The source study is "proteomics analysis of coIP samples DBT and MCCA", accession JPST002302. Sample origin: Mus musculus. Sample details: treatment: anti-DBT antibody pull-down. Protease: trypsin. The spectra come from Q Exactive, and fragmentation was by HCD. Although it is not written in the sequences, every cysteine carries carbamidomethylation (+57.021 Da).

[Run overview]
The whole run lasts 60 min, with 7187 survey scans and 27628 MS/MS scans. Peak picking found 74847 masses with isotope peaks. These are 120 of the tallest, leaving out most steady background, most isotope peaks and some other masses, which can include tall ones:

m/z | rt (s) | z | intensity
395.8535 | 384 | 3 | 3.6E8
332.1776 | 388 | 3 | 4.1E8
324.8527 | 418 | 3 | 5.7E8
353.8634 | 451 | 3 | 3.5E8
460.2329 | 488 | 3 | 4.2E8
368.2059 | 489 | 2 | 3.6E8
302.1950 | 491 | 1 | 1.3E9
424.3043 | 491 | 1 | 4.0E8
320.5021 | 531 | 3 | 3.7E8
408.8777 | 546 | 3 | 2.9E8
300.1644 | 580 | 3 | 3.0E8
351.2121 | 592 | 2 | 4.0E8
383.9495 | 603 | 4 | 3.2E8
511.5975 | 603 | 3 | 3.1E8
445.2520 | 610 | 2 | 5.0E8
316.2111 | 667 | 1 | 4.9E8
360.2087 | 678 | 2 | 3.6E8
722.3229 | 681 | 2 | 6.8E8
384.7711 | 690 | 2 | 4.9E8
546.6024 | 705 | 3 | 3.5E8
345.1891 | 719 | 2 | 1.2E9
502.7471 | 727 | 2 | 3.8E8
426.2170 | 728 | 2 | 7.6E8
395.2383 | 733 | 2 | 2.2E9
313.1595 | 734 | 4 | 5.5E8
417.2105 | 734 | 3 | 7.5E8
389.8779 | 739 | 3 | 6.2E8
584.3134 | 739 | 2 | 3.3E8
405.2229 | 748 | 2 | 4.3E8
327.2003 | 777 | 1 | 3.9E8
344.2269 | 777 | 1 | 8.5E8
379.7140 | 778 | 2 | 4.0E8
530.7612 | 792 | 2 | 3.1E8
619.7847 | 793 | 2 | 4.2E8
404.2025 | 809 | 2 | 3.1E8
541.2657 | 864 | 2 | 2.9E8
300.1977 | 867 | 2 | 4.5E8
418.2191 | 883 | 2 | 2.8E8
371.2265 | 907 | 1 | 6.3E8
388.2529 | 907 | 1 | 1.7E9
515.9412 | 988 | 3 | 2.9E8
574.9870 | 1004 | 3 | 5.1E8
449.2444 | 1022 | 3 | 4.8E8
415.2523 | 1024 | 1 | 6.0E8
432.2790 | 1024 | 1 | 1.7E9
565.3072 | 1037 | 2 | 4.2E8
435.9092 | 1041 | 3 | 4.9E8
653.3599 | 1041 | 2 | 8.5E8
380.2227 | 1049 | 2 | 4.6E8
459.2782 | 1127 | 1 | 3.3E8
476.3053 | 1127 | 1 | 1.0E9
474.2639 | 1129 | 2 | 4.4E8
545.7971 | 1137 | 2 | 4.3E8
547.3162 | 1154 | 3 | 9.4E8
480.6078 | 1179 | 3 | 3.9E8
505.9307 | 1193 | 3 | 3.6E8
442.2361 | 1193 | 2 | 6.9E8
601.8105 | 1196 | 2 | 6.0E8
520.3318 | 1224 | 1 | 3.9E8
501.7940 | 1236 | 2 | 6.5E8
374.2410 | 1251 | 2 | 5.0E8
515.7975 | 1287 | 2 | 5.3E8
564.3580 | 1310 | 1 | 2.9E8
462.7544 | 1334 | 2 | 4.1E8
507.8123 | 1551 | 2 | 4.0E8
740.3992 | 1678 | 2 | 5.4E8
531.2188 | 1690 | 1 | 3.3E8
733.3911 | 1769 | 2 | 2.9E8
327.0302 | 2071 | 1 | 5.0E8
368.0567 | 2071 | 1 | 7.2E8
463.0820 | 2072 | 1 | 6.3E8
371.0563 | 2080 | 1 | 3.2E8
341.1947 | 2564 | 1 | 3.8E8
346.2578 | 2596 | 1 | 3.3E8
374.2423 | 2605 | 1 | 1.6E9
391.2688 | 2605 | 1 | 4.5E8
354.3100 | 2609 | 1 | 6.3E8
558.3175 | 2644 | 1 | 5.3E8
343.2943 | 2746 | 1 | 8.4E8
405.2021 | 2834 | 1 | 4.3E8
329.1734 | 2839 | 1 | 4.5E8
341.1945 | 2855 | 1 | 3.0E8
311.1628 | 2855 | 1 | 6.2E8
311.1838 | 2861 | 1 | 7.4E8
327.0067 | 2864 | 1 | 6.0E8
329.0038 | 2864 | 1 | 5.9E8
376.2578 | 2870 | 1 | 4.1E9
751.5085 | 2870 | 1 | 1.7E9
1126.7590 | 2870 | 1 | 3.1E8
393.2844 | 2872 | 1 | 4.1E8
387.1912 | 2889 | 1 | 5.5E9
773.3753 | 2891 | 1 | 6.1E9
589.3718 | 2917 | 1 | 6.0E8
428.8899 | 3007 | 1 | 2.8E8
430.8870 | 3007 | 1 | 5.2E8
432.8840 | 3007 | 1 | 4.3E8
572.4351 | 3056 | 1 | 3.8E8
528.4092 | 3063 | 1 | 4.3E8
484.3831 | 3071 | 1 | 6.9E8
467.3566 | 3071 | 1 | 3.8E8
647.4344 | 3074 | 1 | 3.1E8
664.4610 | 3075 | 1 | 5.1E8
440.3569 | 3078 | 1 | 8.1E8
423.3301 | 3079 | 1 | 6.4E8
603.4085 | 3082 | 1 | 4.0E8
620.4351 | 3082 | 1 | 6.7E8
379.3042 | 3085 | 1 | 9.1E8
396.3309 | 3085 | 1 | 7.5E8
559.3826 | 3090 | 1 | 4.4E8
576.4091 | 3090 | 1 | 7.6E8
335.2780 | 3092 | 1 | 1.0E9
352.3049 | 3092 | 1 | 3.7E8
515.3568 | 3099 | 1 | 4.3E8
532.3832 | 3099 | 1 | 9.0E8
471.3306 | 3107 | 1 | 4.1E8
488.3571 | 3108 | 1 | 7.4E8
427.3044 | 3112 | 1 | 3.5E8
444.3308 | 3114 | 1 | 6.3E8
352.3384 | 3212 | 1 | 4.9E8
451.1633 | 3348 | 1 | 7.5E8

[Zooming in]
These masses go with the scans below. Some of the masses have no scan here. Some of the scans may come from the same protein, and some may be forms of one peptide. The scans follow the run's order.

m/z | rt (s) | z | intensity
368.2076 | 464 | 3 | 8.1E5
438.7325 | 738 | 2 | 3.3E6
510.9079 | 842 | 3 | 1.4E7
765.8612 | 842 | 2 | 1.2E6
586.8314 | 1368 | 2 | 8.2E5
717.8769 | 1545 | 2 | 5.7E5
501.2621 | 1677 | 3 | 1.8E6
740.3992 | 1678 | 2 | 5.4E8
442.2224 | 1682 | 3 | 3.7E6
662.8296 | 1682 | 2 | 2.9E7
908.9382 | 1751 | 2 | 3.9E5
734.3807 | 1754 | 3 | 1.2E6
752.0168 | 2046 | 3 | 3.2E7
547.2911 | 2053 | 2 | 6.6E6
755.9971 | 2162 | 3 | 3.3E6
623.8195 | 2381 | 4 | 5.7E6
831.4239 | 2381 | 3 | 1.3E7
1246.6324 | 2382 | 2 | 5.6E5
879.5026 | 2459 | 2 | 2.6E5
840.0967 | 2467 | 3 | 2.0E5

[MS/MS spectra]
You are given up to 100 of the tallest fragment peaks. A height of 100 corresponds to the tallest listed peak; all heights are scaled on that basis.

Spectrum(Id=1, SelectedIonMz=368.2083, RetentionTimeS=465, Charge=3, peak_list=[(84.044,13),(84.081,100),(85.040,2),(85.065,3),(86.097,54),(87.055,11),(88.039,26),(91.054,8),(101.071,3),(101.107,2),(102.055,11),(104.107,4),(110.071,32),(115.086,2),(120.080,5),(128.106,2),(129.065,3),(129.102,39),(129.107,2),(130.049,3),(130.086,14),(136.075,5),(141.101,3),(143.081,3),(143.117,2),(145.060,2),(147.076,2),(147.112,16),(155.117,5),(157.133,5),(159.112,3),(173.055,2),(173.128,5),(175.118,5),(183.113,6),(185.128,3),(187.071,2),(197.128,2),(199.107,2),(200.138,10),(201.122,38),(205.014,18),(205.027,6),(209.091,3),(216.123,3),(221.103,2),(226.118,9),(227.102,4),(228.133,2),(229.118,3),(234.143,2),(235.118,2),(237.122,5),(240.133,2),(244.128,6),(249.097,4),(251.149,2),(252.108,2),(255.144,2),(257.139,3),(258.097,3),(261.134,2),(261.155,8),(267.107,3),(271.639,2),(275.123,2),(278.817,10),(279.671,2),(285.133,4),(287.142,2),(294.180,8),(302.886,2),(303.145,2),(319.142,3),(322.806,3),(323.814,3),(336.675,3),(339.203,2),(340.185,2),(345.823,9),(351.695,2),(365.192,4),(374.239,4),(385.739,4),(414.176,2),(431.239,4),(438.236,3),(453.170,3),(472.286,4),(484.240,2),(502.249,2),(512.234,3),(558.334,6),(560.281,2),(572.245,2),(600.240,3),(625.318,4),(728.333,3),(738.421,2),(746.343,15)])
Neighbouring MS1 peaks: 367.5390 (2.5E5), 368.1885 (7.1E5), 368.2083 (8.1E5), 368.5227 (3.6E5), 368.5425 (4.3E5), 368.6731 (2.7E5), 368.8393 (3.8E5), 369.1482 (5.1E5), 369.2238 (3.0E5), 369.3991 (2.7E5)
What it could be: {"NLHHNLLNK": "secure, 99%"}
From: ATP-binding cassette sub-family C member 9 (Abcc9, P70170)
Fragment assignments:
84.081	imm(K-NH3)
86.097	imm(L/I)
129.102	y1-H2O
110.071	imm(H)
147.112	y1
130.086	y1-NH3
87.055	a1
200.138	a2
261.155	y2
244.128	y2-NH3
365.192	b3
374.239	y3
738.421	y6
502.249	b4
484.240	b4-H2O
228.133	b2
101.107	imm(K)

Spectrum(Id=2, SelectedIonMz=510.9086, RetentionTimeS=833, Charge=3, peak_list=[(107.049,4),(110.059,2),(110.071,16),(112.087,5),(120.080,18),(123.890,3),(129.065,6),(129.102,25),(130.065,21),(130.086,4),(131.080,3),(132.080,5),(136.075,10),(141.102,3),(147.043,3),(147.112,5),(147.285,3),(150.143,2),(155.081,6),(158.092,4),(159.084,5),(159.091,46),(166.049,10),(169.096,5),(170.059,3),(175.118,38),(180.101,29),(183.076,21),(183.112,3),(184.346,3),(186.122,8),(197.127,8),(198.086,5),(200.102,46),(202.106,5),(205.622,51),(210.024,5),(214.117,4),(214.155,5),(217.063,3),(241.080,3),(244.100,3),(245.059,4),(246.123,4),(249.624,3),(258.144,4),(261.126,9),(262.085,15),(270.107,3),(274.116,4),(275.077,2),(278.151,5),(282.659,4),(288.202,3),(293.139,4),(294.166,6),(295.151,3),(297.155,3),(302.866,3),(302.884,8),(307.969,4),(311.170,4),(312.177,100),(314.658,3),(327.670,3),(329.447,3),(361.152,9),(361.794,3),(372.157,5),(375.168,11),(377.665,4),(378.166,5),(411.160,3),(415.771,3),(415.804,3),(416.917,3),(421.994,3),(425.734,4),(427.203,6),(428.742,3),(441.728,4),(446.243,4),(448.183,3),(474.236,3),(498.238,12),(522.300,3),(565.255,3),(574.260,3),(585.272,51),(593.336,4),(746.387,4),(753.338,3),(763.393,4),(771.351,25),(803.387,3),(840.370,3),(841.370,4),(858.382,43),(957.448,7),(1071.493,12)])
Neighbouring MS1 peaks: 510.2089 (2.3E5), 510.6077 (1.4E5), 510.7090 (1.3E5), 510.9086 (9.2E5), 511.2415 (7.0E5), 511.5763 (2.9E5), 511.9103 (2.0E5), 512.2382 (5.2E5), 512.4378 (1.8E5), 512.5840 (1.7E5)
What it could be: {"AQIM(+15.99)NVSWSADHR": "secure, 99%"}
From: Lipoamide acyltransferase component of branched-chain alpha-keto acid dehydrogenase complex, mitochondrial (Dbt, P53395)
Fragment assignments:
312.177	y2
585.272	y5
159.091	imm(W)
200.102	b2
858.382	y7
175.118	y1
771.351	y6
183.076	b2-NH3
110.071	imm(H)
262.085	internal M(+15.99)N
498.238	y4
1071.493	y9
375.168	internal IM(+15.99)N
261.126	internal IM(+15.99)
361.152	internal M(+15.99)NV
186.122	internal NV-CO
957.448	y8
427.203	y3
294.166	y2-H2O
112.087	imm(R-NH3)
377.665	y6-NH3²⁺
246.123	internal SW-CO
214.117	internal NV
158.092	y1-NH3
293.139	y5²⁺
274.116	internal SW
474.236	internal IM(+15.99)NV
840.370	y7-H2O
574.260	b5
753.338	y6-H2O
249.624	y4²⁺
448.183	internal M(+15.99)NVS
295.151	y2-NH3
411.160	internal SADH

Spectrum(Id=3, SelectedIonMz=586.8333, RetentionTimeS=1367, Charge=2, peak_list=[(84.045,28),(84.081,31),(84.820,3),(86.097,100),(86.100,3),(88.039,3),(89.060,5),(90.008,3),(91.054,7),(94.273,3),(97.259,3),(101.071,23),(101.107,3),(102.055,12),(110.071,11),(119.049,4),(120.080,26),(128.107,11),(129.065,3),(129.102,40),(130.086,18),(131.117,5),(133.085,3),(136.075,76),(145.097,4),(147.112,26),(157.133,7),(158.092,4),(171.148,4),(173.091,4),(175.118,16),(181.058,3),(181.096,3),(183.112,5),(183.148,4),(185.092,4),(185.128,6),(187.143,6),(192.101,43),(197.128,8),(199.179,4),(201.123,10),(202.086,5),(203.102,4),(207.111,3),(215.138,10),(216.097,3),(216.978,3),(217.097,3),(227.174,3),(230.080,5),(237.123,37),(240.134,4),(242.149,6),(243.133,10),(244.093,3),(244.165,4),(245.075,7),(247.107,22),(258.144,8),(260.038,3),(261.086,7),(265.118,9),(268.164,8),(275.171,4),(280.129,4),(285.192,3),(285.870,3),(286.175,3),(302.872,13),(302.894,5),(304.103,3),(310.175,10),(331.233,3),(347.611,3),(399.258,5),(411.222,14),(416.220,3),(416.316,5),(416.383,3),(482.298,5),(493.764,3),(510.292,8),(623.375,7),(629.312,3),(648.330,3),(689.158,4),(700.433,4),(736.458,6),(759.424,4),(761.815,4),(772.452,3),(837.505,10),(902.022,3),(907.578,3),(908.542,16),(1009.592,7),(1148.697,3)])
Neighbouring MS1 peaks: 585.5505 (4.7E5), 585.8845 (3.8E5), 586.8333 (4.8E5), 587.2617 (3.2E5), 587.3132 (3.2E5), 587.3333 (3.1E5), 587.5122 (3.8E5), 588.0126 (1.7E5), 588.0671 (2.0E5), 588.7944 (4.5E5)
What it could be: {"YTATLLVTYK": "secure, 99%"}
From: Complement C5 (C5, P06684)
Fragment assignments:
86.097	imm(L/I)
136.075	imm(Y)
129.102	y1-H2O
237.123	a2
84.081	imm(K-NH3)
147.112	y1
247.107	b2-H2O
130.086	y1-NH3
908.542	y8
411.222	y3
310.175	y2
837.505	y7
265.118	b2
510.292	y4
268.164	internal ATL-H2O
623.375	y5
1009.592	y9
736.458	y6
399.258	internal ATLL
286.175	internal ATL
101.107	imm(K)

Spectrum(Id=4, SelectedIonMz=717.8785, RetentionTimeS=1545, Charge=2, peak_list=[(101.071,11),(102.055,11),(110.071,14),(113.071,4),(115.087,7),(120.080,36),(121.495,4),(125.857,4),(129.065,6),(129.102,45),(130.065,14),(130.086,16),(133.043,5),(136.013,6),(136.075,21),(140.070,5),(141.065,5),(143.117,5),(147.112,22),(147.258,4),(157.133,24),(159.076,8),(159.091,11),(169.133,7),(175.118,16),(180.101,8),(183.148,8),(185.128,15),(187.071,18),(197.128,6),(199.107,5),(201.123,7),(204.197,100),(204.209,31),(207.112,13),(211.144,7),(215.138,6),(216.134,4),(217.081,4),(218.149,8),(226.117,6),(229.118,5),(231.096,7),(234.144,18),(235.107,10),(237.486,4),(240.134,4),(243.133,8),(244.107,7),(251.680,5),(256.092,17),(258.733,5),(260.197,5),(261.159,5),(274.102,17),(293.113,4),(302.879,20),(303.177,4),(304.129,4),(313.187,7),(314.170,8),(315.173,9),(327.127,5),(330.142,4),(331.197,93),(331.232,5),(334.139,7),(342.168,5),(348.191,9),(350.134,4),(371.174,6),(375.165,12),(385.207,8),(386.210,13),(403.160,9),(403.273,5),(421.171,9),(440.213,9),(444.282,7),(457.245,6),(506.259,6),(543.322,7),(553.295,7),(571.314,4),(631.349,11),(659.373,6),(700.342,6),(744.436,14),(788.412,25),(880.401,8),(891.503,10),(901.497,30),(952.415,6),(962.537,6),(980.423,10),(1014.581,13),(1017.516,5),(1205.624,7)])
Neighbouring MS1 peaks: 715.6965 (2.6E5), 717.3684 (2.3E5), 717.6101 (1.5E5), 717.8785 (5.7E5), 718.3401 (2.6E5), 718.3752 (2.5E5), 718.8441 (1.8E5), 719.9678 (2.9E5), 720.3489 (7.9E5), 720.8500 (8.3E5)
What it could be: {"ADSFLLENTLPSK": "secure, 99%"}
From: Complement C5 (C5, P06684)
Fragment assignments:
331.197	y3
129.102	y1-H2O
120.080	imm(F)
901.497	y8
788.412	y7
147.112	y1
187.071	b2
234.144	y2
274.102	b3
256.092	b3-H2O
130.086	y1-NH3
1014.581	y9
102.055	imm(E)
421.171	b4
403.160	b4-H2O
348.191	internal SFL
314.170	y3-NH3
159.076	a2
313.187	y3-H2O
444.282	y4
659.373	y6
350.134	internal DSF
216.134	y2-H2O

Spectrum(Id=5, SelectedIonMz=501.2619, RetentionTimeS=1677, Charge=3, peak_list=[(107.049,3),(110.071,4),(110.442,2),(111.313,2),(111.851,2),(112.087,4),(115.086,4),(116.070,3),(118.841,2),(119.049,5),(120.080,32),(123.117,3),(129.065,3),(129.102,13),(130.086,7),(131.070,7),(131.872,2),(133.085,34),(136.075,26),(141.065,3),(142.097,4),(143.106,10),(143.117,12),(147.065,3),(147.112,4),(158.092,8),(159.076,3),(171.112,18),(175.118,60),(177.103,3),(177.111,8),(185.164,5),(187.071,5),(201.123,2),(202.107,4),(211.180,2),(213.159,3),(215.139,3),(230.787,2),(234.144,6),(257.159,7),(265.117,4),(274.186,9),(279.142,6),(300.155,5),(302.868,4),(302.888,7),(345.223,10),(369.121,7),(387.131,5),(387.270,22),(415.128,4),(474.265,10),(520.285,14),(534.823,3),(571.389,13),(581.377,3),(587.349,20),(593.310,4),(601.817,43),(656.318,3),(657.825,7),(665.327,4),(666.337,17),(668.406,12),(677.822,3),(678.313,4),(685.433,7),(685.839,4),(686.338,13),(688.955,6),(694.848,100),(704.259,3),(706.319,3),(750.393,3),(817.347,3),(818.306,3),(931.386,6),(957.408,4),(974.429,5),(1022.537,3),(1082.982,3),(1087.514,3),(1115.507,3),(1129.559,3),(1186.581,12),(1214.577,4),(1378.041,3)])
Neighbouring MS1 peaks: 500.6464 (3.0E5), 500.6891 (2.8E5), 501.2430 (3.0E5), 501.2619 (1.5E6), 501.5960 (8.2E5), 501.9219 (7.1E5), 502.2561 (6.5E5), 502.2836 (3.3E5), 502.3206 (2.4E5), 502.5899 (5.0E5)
What it could be: no confident match

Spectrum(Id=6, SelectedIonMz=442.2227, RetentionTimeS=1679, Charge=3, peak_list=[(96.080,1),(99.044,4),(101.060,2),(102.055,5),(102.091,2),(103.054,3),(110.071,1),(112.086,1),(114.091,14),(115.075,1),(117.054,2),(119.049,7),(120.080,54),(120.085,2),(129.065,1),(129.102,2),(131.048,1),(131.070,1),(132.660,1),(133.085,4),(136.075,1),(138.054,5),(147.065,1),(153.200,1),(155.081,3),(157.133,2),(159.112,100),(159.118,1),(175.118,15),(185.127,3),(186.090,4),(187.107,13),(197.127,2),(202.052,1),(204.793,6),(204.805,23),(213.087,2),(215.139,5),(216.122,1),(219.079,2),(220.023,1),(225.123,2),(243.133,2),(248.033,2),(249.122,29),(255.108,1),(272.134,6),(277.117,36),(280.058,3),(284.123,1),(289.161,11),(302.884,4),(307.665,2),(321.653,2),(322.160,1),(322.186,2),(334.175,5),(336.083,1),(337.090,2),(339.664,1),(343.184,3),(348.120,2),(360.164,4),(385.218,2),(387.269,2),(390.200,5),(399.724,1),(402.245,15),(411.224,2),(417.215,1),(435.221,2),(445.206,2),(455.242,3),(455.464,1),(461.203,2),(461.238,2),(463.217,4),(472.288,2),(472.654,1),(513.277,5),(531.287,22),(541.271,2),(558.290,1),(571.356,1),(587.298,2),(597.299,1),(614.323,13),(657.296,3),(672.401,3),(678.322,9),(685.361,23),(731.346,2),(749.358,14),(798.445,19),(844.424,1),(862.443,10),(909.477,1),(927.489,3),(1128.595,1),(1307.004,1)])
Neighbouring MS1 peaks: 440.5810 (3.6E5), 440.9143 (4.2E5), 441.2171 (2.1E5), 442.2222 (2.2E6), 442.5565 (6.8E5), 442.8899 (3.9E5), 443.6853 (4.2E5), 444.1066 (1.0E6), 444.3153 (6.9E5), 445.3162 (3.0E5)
What it could be: {"SVFEIAM(+15.99)ELNR": "secure, 99%"}
From: Lipoamide acyltransferase component of branched-chain alpha-keto acid dehydrogenase complex, mitochondrial (Dbt, P53395)
Fragment assignments:
159.112	a2
120.080	imm(F)
277.117	internal FE
249.122	internal FE-CO
685.361	y6-CH4SO
531.287	y4
798.445	y7-CH4SO
402.245	y3
175.118	y1
749.358	y6
187.107	b2
614.323	y5-CH4SO
289.161	y2
862.443	y7
678.322	y5
272.134	y2-NH3
215.139	internal EI-CO
102.055	imm(E)
390.200	internal FEI
513.277	y4-H2O
334.175	b3
463.217	b4
185.127	internal IA
927.489	y8-CH4SO
157.133	internal IA-CO
307.665	y5-CH4SO²⁺
445.206	b4-H2O
219.079	internal AM(+15.99)
731.346	y6-H2O
348.120	internal AM(+15.99)E
385.218	y3-NH3
243.133	internal EI
225.123	internal EI-H2O
461.238	internal FEIA
435.221	a4
461.203	internal EIAM(+15.99)
112.086	imm(R-NH3)
558.290	b5-H2O
844.424	y7-H2O
339.664	y5²⁺

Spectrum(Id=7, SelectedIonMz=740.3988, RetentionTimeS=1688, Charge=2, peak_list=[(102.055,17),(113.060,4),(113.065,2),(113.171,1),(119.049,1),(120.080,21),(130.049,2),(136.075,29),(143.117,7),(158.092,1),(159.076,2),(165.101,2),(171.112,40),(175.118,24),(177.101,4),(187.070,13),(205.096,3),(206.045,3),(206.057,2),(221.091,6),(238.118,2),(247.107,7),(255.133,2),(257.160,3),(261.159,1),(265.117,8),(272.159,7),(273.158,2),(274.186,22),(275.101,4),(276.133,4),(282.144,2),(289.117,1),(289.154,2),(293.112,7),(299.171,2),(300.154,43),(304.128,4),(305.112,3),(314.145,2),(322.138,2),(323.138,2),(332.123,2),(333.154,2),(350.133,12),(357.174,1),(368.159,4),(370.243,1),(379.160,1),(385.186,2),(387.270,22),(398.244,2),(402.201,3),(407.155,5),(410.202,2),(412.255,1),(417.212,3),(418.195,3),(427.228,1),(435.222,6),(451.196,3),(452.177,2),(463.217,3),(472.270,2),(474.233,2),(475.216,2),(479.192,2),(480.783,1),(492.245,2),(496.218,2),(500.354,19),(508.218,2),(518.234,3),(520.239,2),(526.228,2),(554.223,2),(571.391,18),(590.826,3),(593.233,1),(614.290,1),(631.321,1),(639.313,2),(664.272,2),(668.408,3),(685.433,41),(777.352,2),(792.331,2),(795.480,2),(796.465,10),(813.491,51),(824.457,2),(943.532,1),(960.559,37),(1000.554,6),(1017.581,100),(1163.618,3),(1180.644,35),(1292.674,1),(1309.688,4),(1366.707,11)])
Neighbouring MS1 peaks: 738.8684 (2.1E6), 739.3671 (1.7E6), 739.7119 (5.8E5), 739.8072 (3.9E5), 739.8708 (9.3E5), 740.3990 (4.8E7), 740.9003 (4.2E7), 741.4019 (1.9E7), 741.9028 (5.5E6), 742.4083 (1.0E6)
What it could be: {"LGEYGFQNAILVR": "uncertain, 50%", "LGEYGFQNALIVR": "uncertain, 50%"}
The I/L forms fit the peaks equally well.
From: Albumin (ALB, P02769, Bos taurus), a common contaminant
Fragment assignments for the leading candidate:
1017.581	y9
813.491	y7
300.154	b3
685.433	y6
171.112	b2
960.559	y8
1180.644	y10
136.075	imm(Y)
175.118	y1
274.186	y2
387.270	y3
120.080	imm(F)
500.354	y4
571.391	y5
102.055	imm(E)
187.070	internal GE
350.133	internal GEY
1366.707	y12
796.465	y7-NH3
265.117	internal EY-CO
272.159	a3
293.112	internal EY
143.117	a2
221.091	internal YG
435.222	a4
1000.554	y9-NH3
407.155	internal GEYG
177.101	internal GF-CO
276.133	internal FQ
1309.688	y11
275.101	internal EY-H2O
368.159	internal YGF
1163.618	y10-NH3
257.160	y2-NH3
590.826	y10²⁺
205.096	internal GF
463.217	b4
668.408	y6-NH3
492.245	a5
332.123	internal GEY-H2O
299.171	internal NAI
282.144	b3-H2O
314.145	internal QNA
496.218	internal YGFQ
333.154	internal GFQ
159.076	internal GE-CO
520.239	b5
472.270	y8-NH3²⁺
777.352	b7-H2O
158.092	y1-NH3
412.255	internal NAIL
943.532	y8-NH3
480.783	y8²⁺
370.243	y3-NH3
427.228	internal QNAI

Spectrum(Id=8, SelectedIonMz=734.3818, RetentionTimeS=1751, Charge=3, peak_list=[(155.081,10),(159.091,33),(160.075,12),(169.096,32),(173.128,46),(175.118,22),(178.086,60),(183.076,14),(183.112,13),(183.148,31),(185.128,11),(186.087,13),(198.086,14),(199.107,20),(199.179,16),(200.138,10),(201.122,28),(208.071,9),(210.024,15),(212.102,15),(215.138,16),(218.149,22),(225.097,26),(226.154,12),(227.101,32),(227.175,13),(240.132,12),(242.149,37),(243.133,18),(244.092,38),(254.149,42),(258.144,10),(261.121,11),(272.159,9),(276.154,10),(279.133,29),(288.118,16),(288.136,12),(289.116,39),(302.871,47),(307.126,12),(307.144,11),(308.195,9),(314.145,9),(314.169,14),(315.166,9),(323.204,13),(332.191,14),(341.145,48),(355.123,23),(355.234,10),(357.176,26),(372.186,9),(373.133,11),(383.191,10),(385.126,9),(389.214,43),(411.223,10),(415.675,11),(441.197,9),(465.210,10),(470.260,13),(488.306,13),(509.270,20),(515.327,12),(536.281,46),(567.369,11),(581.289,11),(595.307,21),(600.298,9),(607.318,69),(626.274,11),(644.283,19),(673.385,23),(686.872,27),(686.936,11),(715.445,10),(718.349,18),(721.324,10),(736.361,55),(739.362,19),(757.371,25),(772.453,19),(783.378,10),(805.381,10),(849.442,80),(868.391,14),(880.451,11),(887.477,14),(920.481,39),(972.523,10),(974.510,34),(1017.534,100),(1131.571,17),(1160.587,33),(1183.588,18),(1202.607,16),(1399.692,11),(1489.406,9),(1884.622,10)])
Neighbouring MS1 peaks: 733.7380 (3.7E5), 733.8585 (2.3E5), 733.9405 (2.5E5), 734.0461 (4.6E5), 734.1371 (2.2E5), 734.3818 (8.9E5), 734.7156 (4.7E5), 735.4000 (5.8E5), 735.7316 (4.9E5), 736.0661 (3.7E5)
What it could be: {"GTLEDQIIQANPALEAFGNAK via the M+1 peak": "probable, 90%"}
From: Myosin-6 (Myh6, Q02566) (or a close relative)
Fragment assignments:
1017.534	y10
849.442	y8
607.318	y6
736.361	y7
536.281	y5
389.214	y4
254.149	b3-H2O
920.481	y9
201.122	y2-NH3
357.176	internal DQI
757.371	b7
355.123	internal EDQ-H2O
218.149	y2
509.270	y10²⁺
644.283	b6
739.362	b7-H2O
718.349	y7-H2O
1183.588	b11
1131.571	y11
1202.607	y12
314.169	internal ALE
332.191	y3
470.260	internal DQII
373.133	internal EDQ
626.274	b6-H2O
200.138	y2-H2O
355.234	internal QII
411.223	internal PALE
383.191	b4-H2O
372.186	y4-NH3
272.159	b3
314.145	internal QAN
315.166	y3-NH3

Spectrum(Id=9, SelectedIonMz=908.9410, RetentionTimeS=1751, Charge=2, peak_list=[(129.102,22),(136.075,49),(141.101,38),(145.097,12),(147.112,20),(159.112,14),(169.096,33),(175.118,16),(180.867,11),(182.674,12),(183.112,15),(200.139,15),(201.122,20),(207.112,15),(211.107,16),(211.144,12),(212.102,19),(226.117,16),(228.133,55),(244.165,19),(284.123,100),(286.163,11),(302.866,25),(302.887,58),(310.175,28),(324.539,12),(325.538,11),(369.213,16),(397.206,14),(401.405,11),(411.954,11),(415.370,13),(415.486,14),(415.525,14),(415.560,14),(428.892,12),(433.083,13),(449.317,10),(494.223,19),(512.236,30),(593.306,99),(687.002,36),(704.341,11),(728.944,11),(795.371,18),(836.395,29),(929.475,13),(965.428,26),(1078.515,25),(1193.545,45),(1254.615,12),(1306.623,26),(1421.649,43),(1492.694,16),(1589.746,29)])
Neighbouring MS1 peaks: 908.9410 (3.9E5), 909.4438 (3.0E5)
What it could be: {"INPADIDLENEPWYK": "secure, 99%"}
From: Isoform 2 of Sorbin and SH3 domain-containing protein 2 (Sorbs2, Q3UTJ2-2) (or a close relative)
Fragment assignments:
284.123	internal PAD
593.306	y4
228.133	b2
136.075	imm(Y)
1193.545	y9
1421.649	y11
141.101	internal PA-CO
169.096	internal PA
512.236	internal PADID
836.395	y6
1589.746	y13
310.175	y2
1306.623	y10
965.428	y7
1078.515	y8
129.102	y1-H2O
147.112	y1
494.223	b5-NH3
212.102	internal NP
795.371	y13²⁺
1492.694	y12
211.107	b2-NH3
200.139	a2
397.206	internal PADI
704.341	y5-H2O

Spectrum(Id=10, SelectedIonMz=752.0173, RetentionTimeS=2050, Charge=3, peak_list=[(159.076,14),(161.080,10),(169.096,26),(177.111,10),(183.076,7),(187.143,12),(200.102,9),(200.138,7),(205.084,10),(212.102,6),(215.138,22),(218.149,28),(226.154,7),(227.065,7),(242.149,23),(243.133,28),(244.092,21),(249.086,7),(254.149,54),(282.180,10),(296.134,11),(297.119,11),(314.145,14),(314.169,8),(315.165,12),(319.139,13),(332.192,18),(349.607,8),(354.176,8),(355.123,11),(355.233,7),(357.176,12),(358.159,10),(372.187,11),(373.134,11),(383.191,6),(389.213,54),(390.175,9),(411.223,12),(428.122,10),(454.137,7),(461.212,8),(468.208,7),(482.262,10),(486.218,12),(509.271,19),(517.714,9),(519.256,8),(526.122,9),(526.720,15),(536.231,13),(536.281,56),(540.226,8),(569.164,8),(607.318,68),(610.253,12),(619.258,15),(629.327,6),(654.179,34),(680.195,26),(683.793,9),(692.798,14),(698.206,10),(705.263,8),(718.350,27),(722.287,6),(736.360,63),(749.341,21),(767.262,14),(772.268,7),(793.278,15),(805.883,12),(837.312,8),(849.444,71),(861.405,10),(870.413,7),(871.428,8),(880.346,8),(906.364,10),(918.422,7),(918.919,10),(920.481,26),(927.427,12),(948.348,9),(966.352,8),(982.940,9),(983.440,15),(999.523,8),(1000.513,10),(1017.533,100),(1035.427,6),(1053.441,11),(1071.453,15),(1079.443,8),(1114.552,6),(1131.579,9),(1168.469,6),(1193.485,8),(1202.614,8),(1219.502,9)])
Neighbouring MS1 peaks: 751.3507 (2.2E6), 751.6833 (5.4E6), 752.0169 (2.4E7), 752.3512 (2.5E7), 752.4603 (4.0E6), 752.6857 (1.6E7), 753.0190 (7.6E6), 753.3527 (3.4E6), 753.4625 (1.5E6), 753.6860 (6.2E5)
What it could be: unassigned

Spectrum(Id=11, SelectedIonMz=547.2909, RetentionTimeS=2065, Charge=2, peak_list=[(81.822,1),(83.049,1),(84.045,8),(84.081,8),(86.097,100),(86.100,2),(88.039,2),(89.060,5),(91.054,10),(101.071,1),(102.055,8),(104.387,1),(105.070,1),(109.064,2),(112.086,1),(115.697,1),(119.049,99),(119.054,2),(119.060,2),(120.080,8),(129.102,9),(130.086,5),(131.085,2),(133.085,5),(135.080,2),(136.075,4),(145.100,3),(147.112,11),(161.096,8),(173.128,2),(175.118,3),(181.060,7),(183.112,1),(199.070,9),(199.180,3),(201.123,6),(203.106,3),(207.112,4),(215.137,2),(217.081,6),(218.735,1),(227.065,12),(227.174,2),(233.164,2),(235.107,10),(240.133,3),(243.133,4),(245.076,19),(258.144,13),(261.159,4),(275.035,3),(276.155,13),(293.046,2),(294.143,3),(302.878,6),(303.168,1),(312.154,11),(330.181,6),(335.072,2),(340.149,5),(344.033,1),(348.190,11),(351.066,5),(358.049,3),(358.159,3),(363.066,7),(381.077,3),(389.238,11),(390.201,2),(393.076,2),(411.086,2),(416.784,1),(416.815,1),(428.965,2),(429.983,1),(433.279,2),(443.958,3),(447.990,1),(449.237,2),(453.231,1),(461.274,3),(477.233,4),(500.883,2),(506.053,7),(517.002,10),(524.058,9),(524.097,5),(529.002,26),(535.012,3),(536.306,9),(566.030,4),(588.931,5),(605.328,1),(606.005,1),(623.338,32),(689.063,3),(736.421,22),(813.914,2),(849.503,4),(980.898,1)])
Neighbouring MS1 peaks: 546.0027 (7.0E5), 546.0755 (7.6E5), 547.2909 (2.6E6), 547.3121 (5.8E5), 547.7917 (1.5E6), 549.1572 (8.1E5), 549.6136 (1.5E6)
What it could be: {"EDILSFLEK": "secure, 99%"}
From: Lipoamide acyltransferase component of branched-chain alpha-keto acid dehydrogenase complex, mitochondrial (Dbt, P53395)
Fragment assignments:
86.097	imm(L/I)
623.338	y5
736.421	y6
245.076	b2
276.155	y2
258.144	y2-H2O
227.065	b2-H2O
147.112	y1
389.238	y3
348.190	internal LSF
235.107	internal SF
536.306	y4
129.102	y1-H2O
84.045	imm(E-H2O)
102.055	a1
84.081	imm(K-NH3)
120.080	imm(F)
217.081	a2
330.181	internal LSF-H2O
201.123	internal LS
130.086	y1-NH3
340.149	b3-H2O
243.133	internal LE
207.112	internal SF-CO
849.503	y7
261.159	internal FL
477.233	internal SFLE
199.180	internal IL-CO
461.274	internal ILSF
358.159	b3
215.137	internal LE-CO
88.039	imm(D)
233.164	internal FL-CO
173.128	internal LS-CO
390.201	internal FLE
227.174	internal IL
303.168	y5-H2O²⁺
605.328	y5-H2O
183.112	internal LS-H2O
453.231	b4-H2O

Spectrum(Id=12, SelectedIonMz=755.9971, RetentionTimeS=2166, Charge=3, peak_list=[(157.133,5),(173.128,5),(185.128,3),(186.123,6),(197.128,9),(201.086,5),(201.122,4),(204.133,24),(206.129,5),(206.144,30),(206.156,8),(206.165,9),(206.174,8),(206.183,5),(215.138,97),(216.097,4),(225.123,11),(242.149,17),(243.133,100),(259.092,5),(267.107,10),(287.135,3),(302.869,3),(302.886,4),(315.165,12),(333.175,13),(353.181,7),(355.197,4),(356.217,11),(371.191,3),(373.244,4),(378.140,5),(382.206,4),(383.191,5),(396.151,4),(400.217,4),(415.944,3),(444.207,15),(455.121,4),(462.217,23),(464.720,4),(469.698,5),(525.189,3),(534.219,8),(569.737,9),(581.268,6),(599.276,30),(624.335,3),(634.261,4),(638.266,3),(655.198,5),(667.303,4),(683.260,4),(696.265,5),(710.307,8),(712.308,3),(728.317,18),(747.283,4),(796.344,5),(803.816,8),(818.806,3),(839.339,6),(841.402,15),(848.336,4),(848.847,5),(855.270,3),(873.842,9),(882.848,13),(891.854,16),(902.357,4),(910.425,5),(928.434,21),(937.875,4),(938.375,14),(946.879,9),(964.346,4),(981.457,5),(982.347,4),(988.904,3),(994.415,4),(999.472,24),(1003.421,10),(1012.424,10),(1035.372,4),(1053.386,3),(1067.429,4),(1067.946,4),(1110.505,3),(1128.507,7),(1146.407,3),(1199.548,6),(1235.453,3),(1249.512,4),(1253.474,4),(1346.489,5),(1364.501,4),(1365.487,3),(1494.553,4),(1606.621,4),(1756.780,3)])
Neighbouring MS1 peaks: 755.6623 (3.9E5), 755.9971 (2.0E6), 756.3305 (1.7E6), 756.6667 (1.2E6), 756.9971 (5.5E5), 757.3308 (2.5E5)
What it could be: {"S(+79.97)ELQASLEEAEASLEHEEGK": "uncertain, 45%", "SELQAS(+79.97)LEEAEASLEHEEGK": "uncertain, 40%"}
Positional isomers that this scan does not fully resolve.
From: Myosin-4 (Myh4, Q5SX39)
Fragment assignments for the leading candidate:
599.276	y5
999.472	y9
204.133	y2
462.217	y4
928.434	y8
728.317	y6
444.207	y4-H2O
841.402	y7
938.375	b8
333.175	y3
315.165	y3-H2O
710.307	y6-H2O
353.181	internal ELQ-H2O
1128.507	y10
186.123	y2-H2O
581.268	y5-H2O
1199.548	y11
378.140	internal EHE-H2O
910.425	y8-H2O
981.457	y9-H2O
464.720	y8²⁺
1067.429	b9
396.151	internal EHE
400.217	internal LQAS
371.191	internal ELQ
525.189	internal EHEE
1110.505	y10-H2O
287.135	internal QAS

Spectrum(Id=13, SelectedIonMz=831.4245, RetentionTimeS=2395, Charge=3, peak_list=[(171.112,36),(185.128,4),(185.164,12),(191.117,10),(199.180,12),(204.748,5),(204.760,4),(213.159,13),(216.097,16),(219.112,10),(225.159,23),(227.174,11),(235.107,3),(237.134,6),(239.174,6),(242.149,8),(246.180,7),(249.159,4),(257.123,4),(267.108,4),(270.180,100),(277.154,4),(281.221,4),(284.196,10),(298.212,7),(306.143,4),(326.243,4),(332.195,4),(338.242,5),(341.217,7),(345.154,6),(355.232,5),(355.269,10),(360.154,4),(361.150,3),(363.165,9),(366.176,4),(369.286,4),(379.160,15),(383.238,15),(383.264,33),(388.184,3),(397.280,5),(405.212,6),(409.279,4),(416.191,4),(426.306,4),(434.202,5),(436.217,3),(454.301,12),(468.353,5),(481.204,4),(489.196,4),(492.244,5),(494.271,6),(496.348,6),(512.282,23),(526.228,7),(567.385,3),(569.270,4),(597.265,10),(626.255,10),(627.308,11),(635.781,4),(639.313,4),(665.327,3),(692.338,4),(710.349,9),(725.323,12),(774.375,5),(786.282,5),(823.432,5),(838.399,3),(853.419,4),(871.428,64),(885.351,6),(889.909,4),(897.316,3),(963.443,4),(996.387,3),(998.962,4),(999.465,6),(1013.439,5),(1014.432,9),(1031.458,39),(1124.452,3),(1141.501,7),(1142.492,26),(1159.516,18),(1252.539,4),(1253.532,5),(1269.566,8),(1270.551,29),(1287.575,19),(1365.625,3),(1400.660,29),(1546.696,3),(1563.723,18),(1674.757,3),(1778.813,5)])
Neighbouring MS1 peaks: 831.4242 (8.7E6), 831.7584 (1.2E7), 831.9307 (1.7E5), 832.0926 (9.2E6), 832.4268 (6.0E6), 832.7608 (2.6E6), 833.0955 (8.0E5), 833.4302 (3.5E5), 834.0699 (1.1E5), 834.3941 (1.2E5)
What it could be: {"GLVLIAFSQYLQQCPFDEHVK": "secure, 99%"}
From: Albumin (ALB, P02769, Bos taurus), a common contaminant
Fragment assignments:
270.180	b3
871.428	y7
1031.458	y8
171.112	b2
383.264	b4
1400.660	y11
1270.551	y10-NH3
1142.492	y9-NH3
512.282	y4
1287.575	y10
1563.723	y12
1159.516	y9
216.097	internal SQ
379.160	internal SQY
383.238	y3
213.159	internal LV
199.180	internal LI-CO
185.164	internal LV-CO
725.323	internal PFDEHV
627.308	y5
227.174	internal LI
355.269	a4
219.112	internal AF
626.255	internal PFDEH
191.117	internal AF-CO
363.165	internal FSQ
1014.432	y8-NH3
242.149	internal LQ
1269.566	y10-H2O
1141.501	y9-H2O
298.212	internal LIA
526.228	internal FSQY
246.180	y2
405.212	internal QYL
999.465	y16²⁺ 13C
494.271	y4-H2O
496.348	b5
345.154	internal FSQ-H2O
237.134	internal HV
468.353	a5
492.244	internal SQYL
1778.813	y14
774.375	y6
1013.439	y8-H2O
397.280	internal VLIA
434.202	internal AFSQ
277.154	internal YL
635.781	y10-NH3²⁺
481.204	internal DEHV
267.108	internal EH
326.243	internal LVL
853.419	y7-H2O
306.143	internal AFS
185.128	internal IA
257.123	internal QQ
998.962	y16²⁺
889.909	y14²⁺
489.196	internal PFDE
366.176	internal EHV
963.443	y15²⁺
332.195	internal IAF
360.154	internal PFD
249.159	internal YL-CO
361.150	internal SQY-H2O
1674.757	y13-NH3
1546.696	y12-NH3
235.107	internal FS
436.217	y7²⁺
567.385	b6

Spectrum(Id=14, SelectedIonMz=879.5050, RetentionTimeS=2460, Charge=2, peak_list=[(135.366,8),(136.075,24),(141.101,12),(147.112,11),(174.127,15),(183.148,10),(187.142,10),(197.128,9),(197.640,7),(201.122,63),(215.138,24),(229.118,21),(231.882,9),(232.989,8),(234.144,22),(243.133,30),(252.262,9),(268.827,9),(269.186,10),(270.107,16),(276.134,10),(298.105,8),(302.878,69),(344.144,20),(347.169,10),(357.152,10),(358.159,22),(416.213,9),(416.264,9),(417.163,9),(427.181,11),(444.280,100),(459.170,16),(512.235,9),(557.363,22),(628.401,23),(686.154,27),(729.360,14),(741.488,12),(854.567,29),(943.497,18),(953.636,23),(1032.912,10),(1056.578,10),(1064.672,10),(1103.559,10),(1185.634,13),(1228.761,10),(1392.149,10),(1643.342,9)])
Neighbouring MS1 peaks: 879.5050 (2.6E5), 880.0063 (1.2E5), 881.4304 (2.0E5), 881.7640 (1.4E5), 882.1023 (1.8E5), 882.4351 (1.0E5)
What it could be: {"LEDTAFQVLLALPLSK": "secure, 99%"}
From: Leucine-rich PPR motif-containing protein, mitochondrial (Lrpprc, Q6PB66)
Fragment assignments:
444.280	y4
243.133	b2
854.567	y8
215.138	a2
953.636	y9
628.401	y6
234.144	y2
557.363	y5
358.159	b3
741.488	y7
147.112	y1
1064.672	y10-NH3
347.169	internal AFQ
1228.761	y11
512.235	b5-H2O
417.163	internal EDTA

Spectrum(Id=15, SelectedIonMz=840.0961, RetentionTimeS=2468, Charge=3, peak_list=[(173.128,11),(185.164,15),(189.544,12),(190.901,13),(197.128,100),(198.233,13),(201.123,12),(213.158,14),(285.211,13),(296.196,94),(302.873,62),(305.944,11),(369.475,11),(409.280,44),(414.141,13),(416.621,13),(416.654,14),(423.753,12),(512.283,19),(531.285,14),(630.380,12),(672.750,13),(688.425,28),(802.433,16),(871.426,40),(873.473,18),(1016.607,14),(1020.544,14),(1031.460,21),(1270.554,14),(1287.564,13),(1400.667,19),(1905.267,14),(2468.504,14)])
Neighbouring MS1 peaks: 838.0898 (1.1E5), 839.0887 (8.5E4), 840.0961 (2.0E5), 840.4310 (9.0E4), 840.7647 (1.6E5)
What it could be: {"(+26.02)-GLVLIAFSQYLQQCPFDEHVK": "uncertain, 40%"}
From: Albumin (ALB, P02769, Bos taurus), a common contaminant, if the peptide is right
Fragment assignments:
197.128	b2
296.196	b3
409.280	b4
871.426	y7
1031.460	y8
1400.667	y11
512.283	y4
185.164	internal LV-CO
1270.554	y10-NH3
213.158	internal LV
1287.564	y10

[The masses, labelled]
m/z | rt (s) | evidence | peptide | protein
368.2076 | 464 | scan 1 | NLHHNLLNK | Abcc9
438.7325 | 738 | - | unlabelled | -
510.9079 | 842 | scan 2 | AQIM(+15.99)NVSWSADHR | Dbt
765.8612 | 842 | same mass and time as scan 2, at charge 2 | AQIM(+15.99)NVSWSADHR | Dbt
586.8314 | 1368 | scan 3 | YTATLLVTYK | C5
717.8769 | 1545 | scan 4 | ADSFLLENTLPSK | C5
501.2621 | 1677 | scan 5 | unlabelled | -
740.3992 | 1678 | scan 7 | LGEYGFQNAILVR (I or L uncertain) | ALB of Bos taurus, a contaminant
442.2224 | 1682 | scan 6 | SVFEIAM(+15.99)ELNR | Dbt
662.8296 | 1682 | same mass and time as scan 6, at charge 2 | SVFEIAM(+15.99)ELNR | Dbt
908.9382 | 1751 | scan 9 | INPADIDLENEPWYK | Sorbs2 (or a close relative)
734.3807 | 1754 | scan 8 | GTLEDQIIQANPALEAFGNAK via the M+1 peak | Myh6 (or a close relative)
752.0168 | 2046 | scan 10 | unlabelled | -
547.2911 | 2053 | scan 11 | EDILSFLEK | Dbt
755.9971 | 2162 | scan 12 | S(+79.97)ELQASLEEAEASLEHEEGK (site uncertain) | Myh4
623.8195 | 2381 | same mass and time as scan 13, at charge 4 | GLVLIAFSQYLQQCPFDEHVK | ALB of Bos taurus, a contaminant
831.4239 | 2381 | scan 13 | GLVLIAFSQYLQQCPFDEHVK | ALB of Bos taurus, a contaminant
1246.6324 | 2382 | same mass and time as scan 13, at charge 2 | GLVLIAFSQYLQQCPFDEHVK | ALB of Bos taurus, a contaminant
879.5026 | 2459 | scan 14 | LEDTAFQVLLALPLSK | Lrpprc
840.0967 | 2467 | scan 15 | (+26.02)-GLVLIAFSQYLQQCPFDEHVK (only a guess) | ALB of Bos taurus, a contaminant, if the peptide is right

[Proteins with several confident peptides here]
- Scans 2, 6 and 11: 3 peptides of Lipoamide acyltransferase component of branched-chain alpha-keto acid dehydrogenase complex, mitochondrial (Dbt, P53395). These scans cover residues 203-211, 366-376 and 441-453 of its 482 residues.
- Scans 3 and 4: 2 peptides of Complement C5 (C5, P06684). These scans cover residues 1175-1187 and 1581-1590 of its 1680 residues.
- Scans 7 and 13: 2 peptides of Albumin (ALB, P02769, Bos taurus), a common contaminant. These scans cover residues 45-65 and 421-433 of its 607 residues. Scan 15 may belong here too.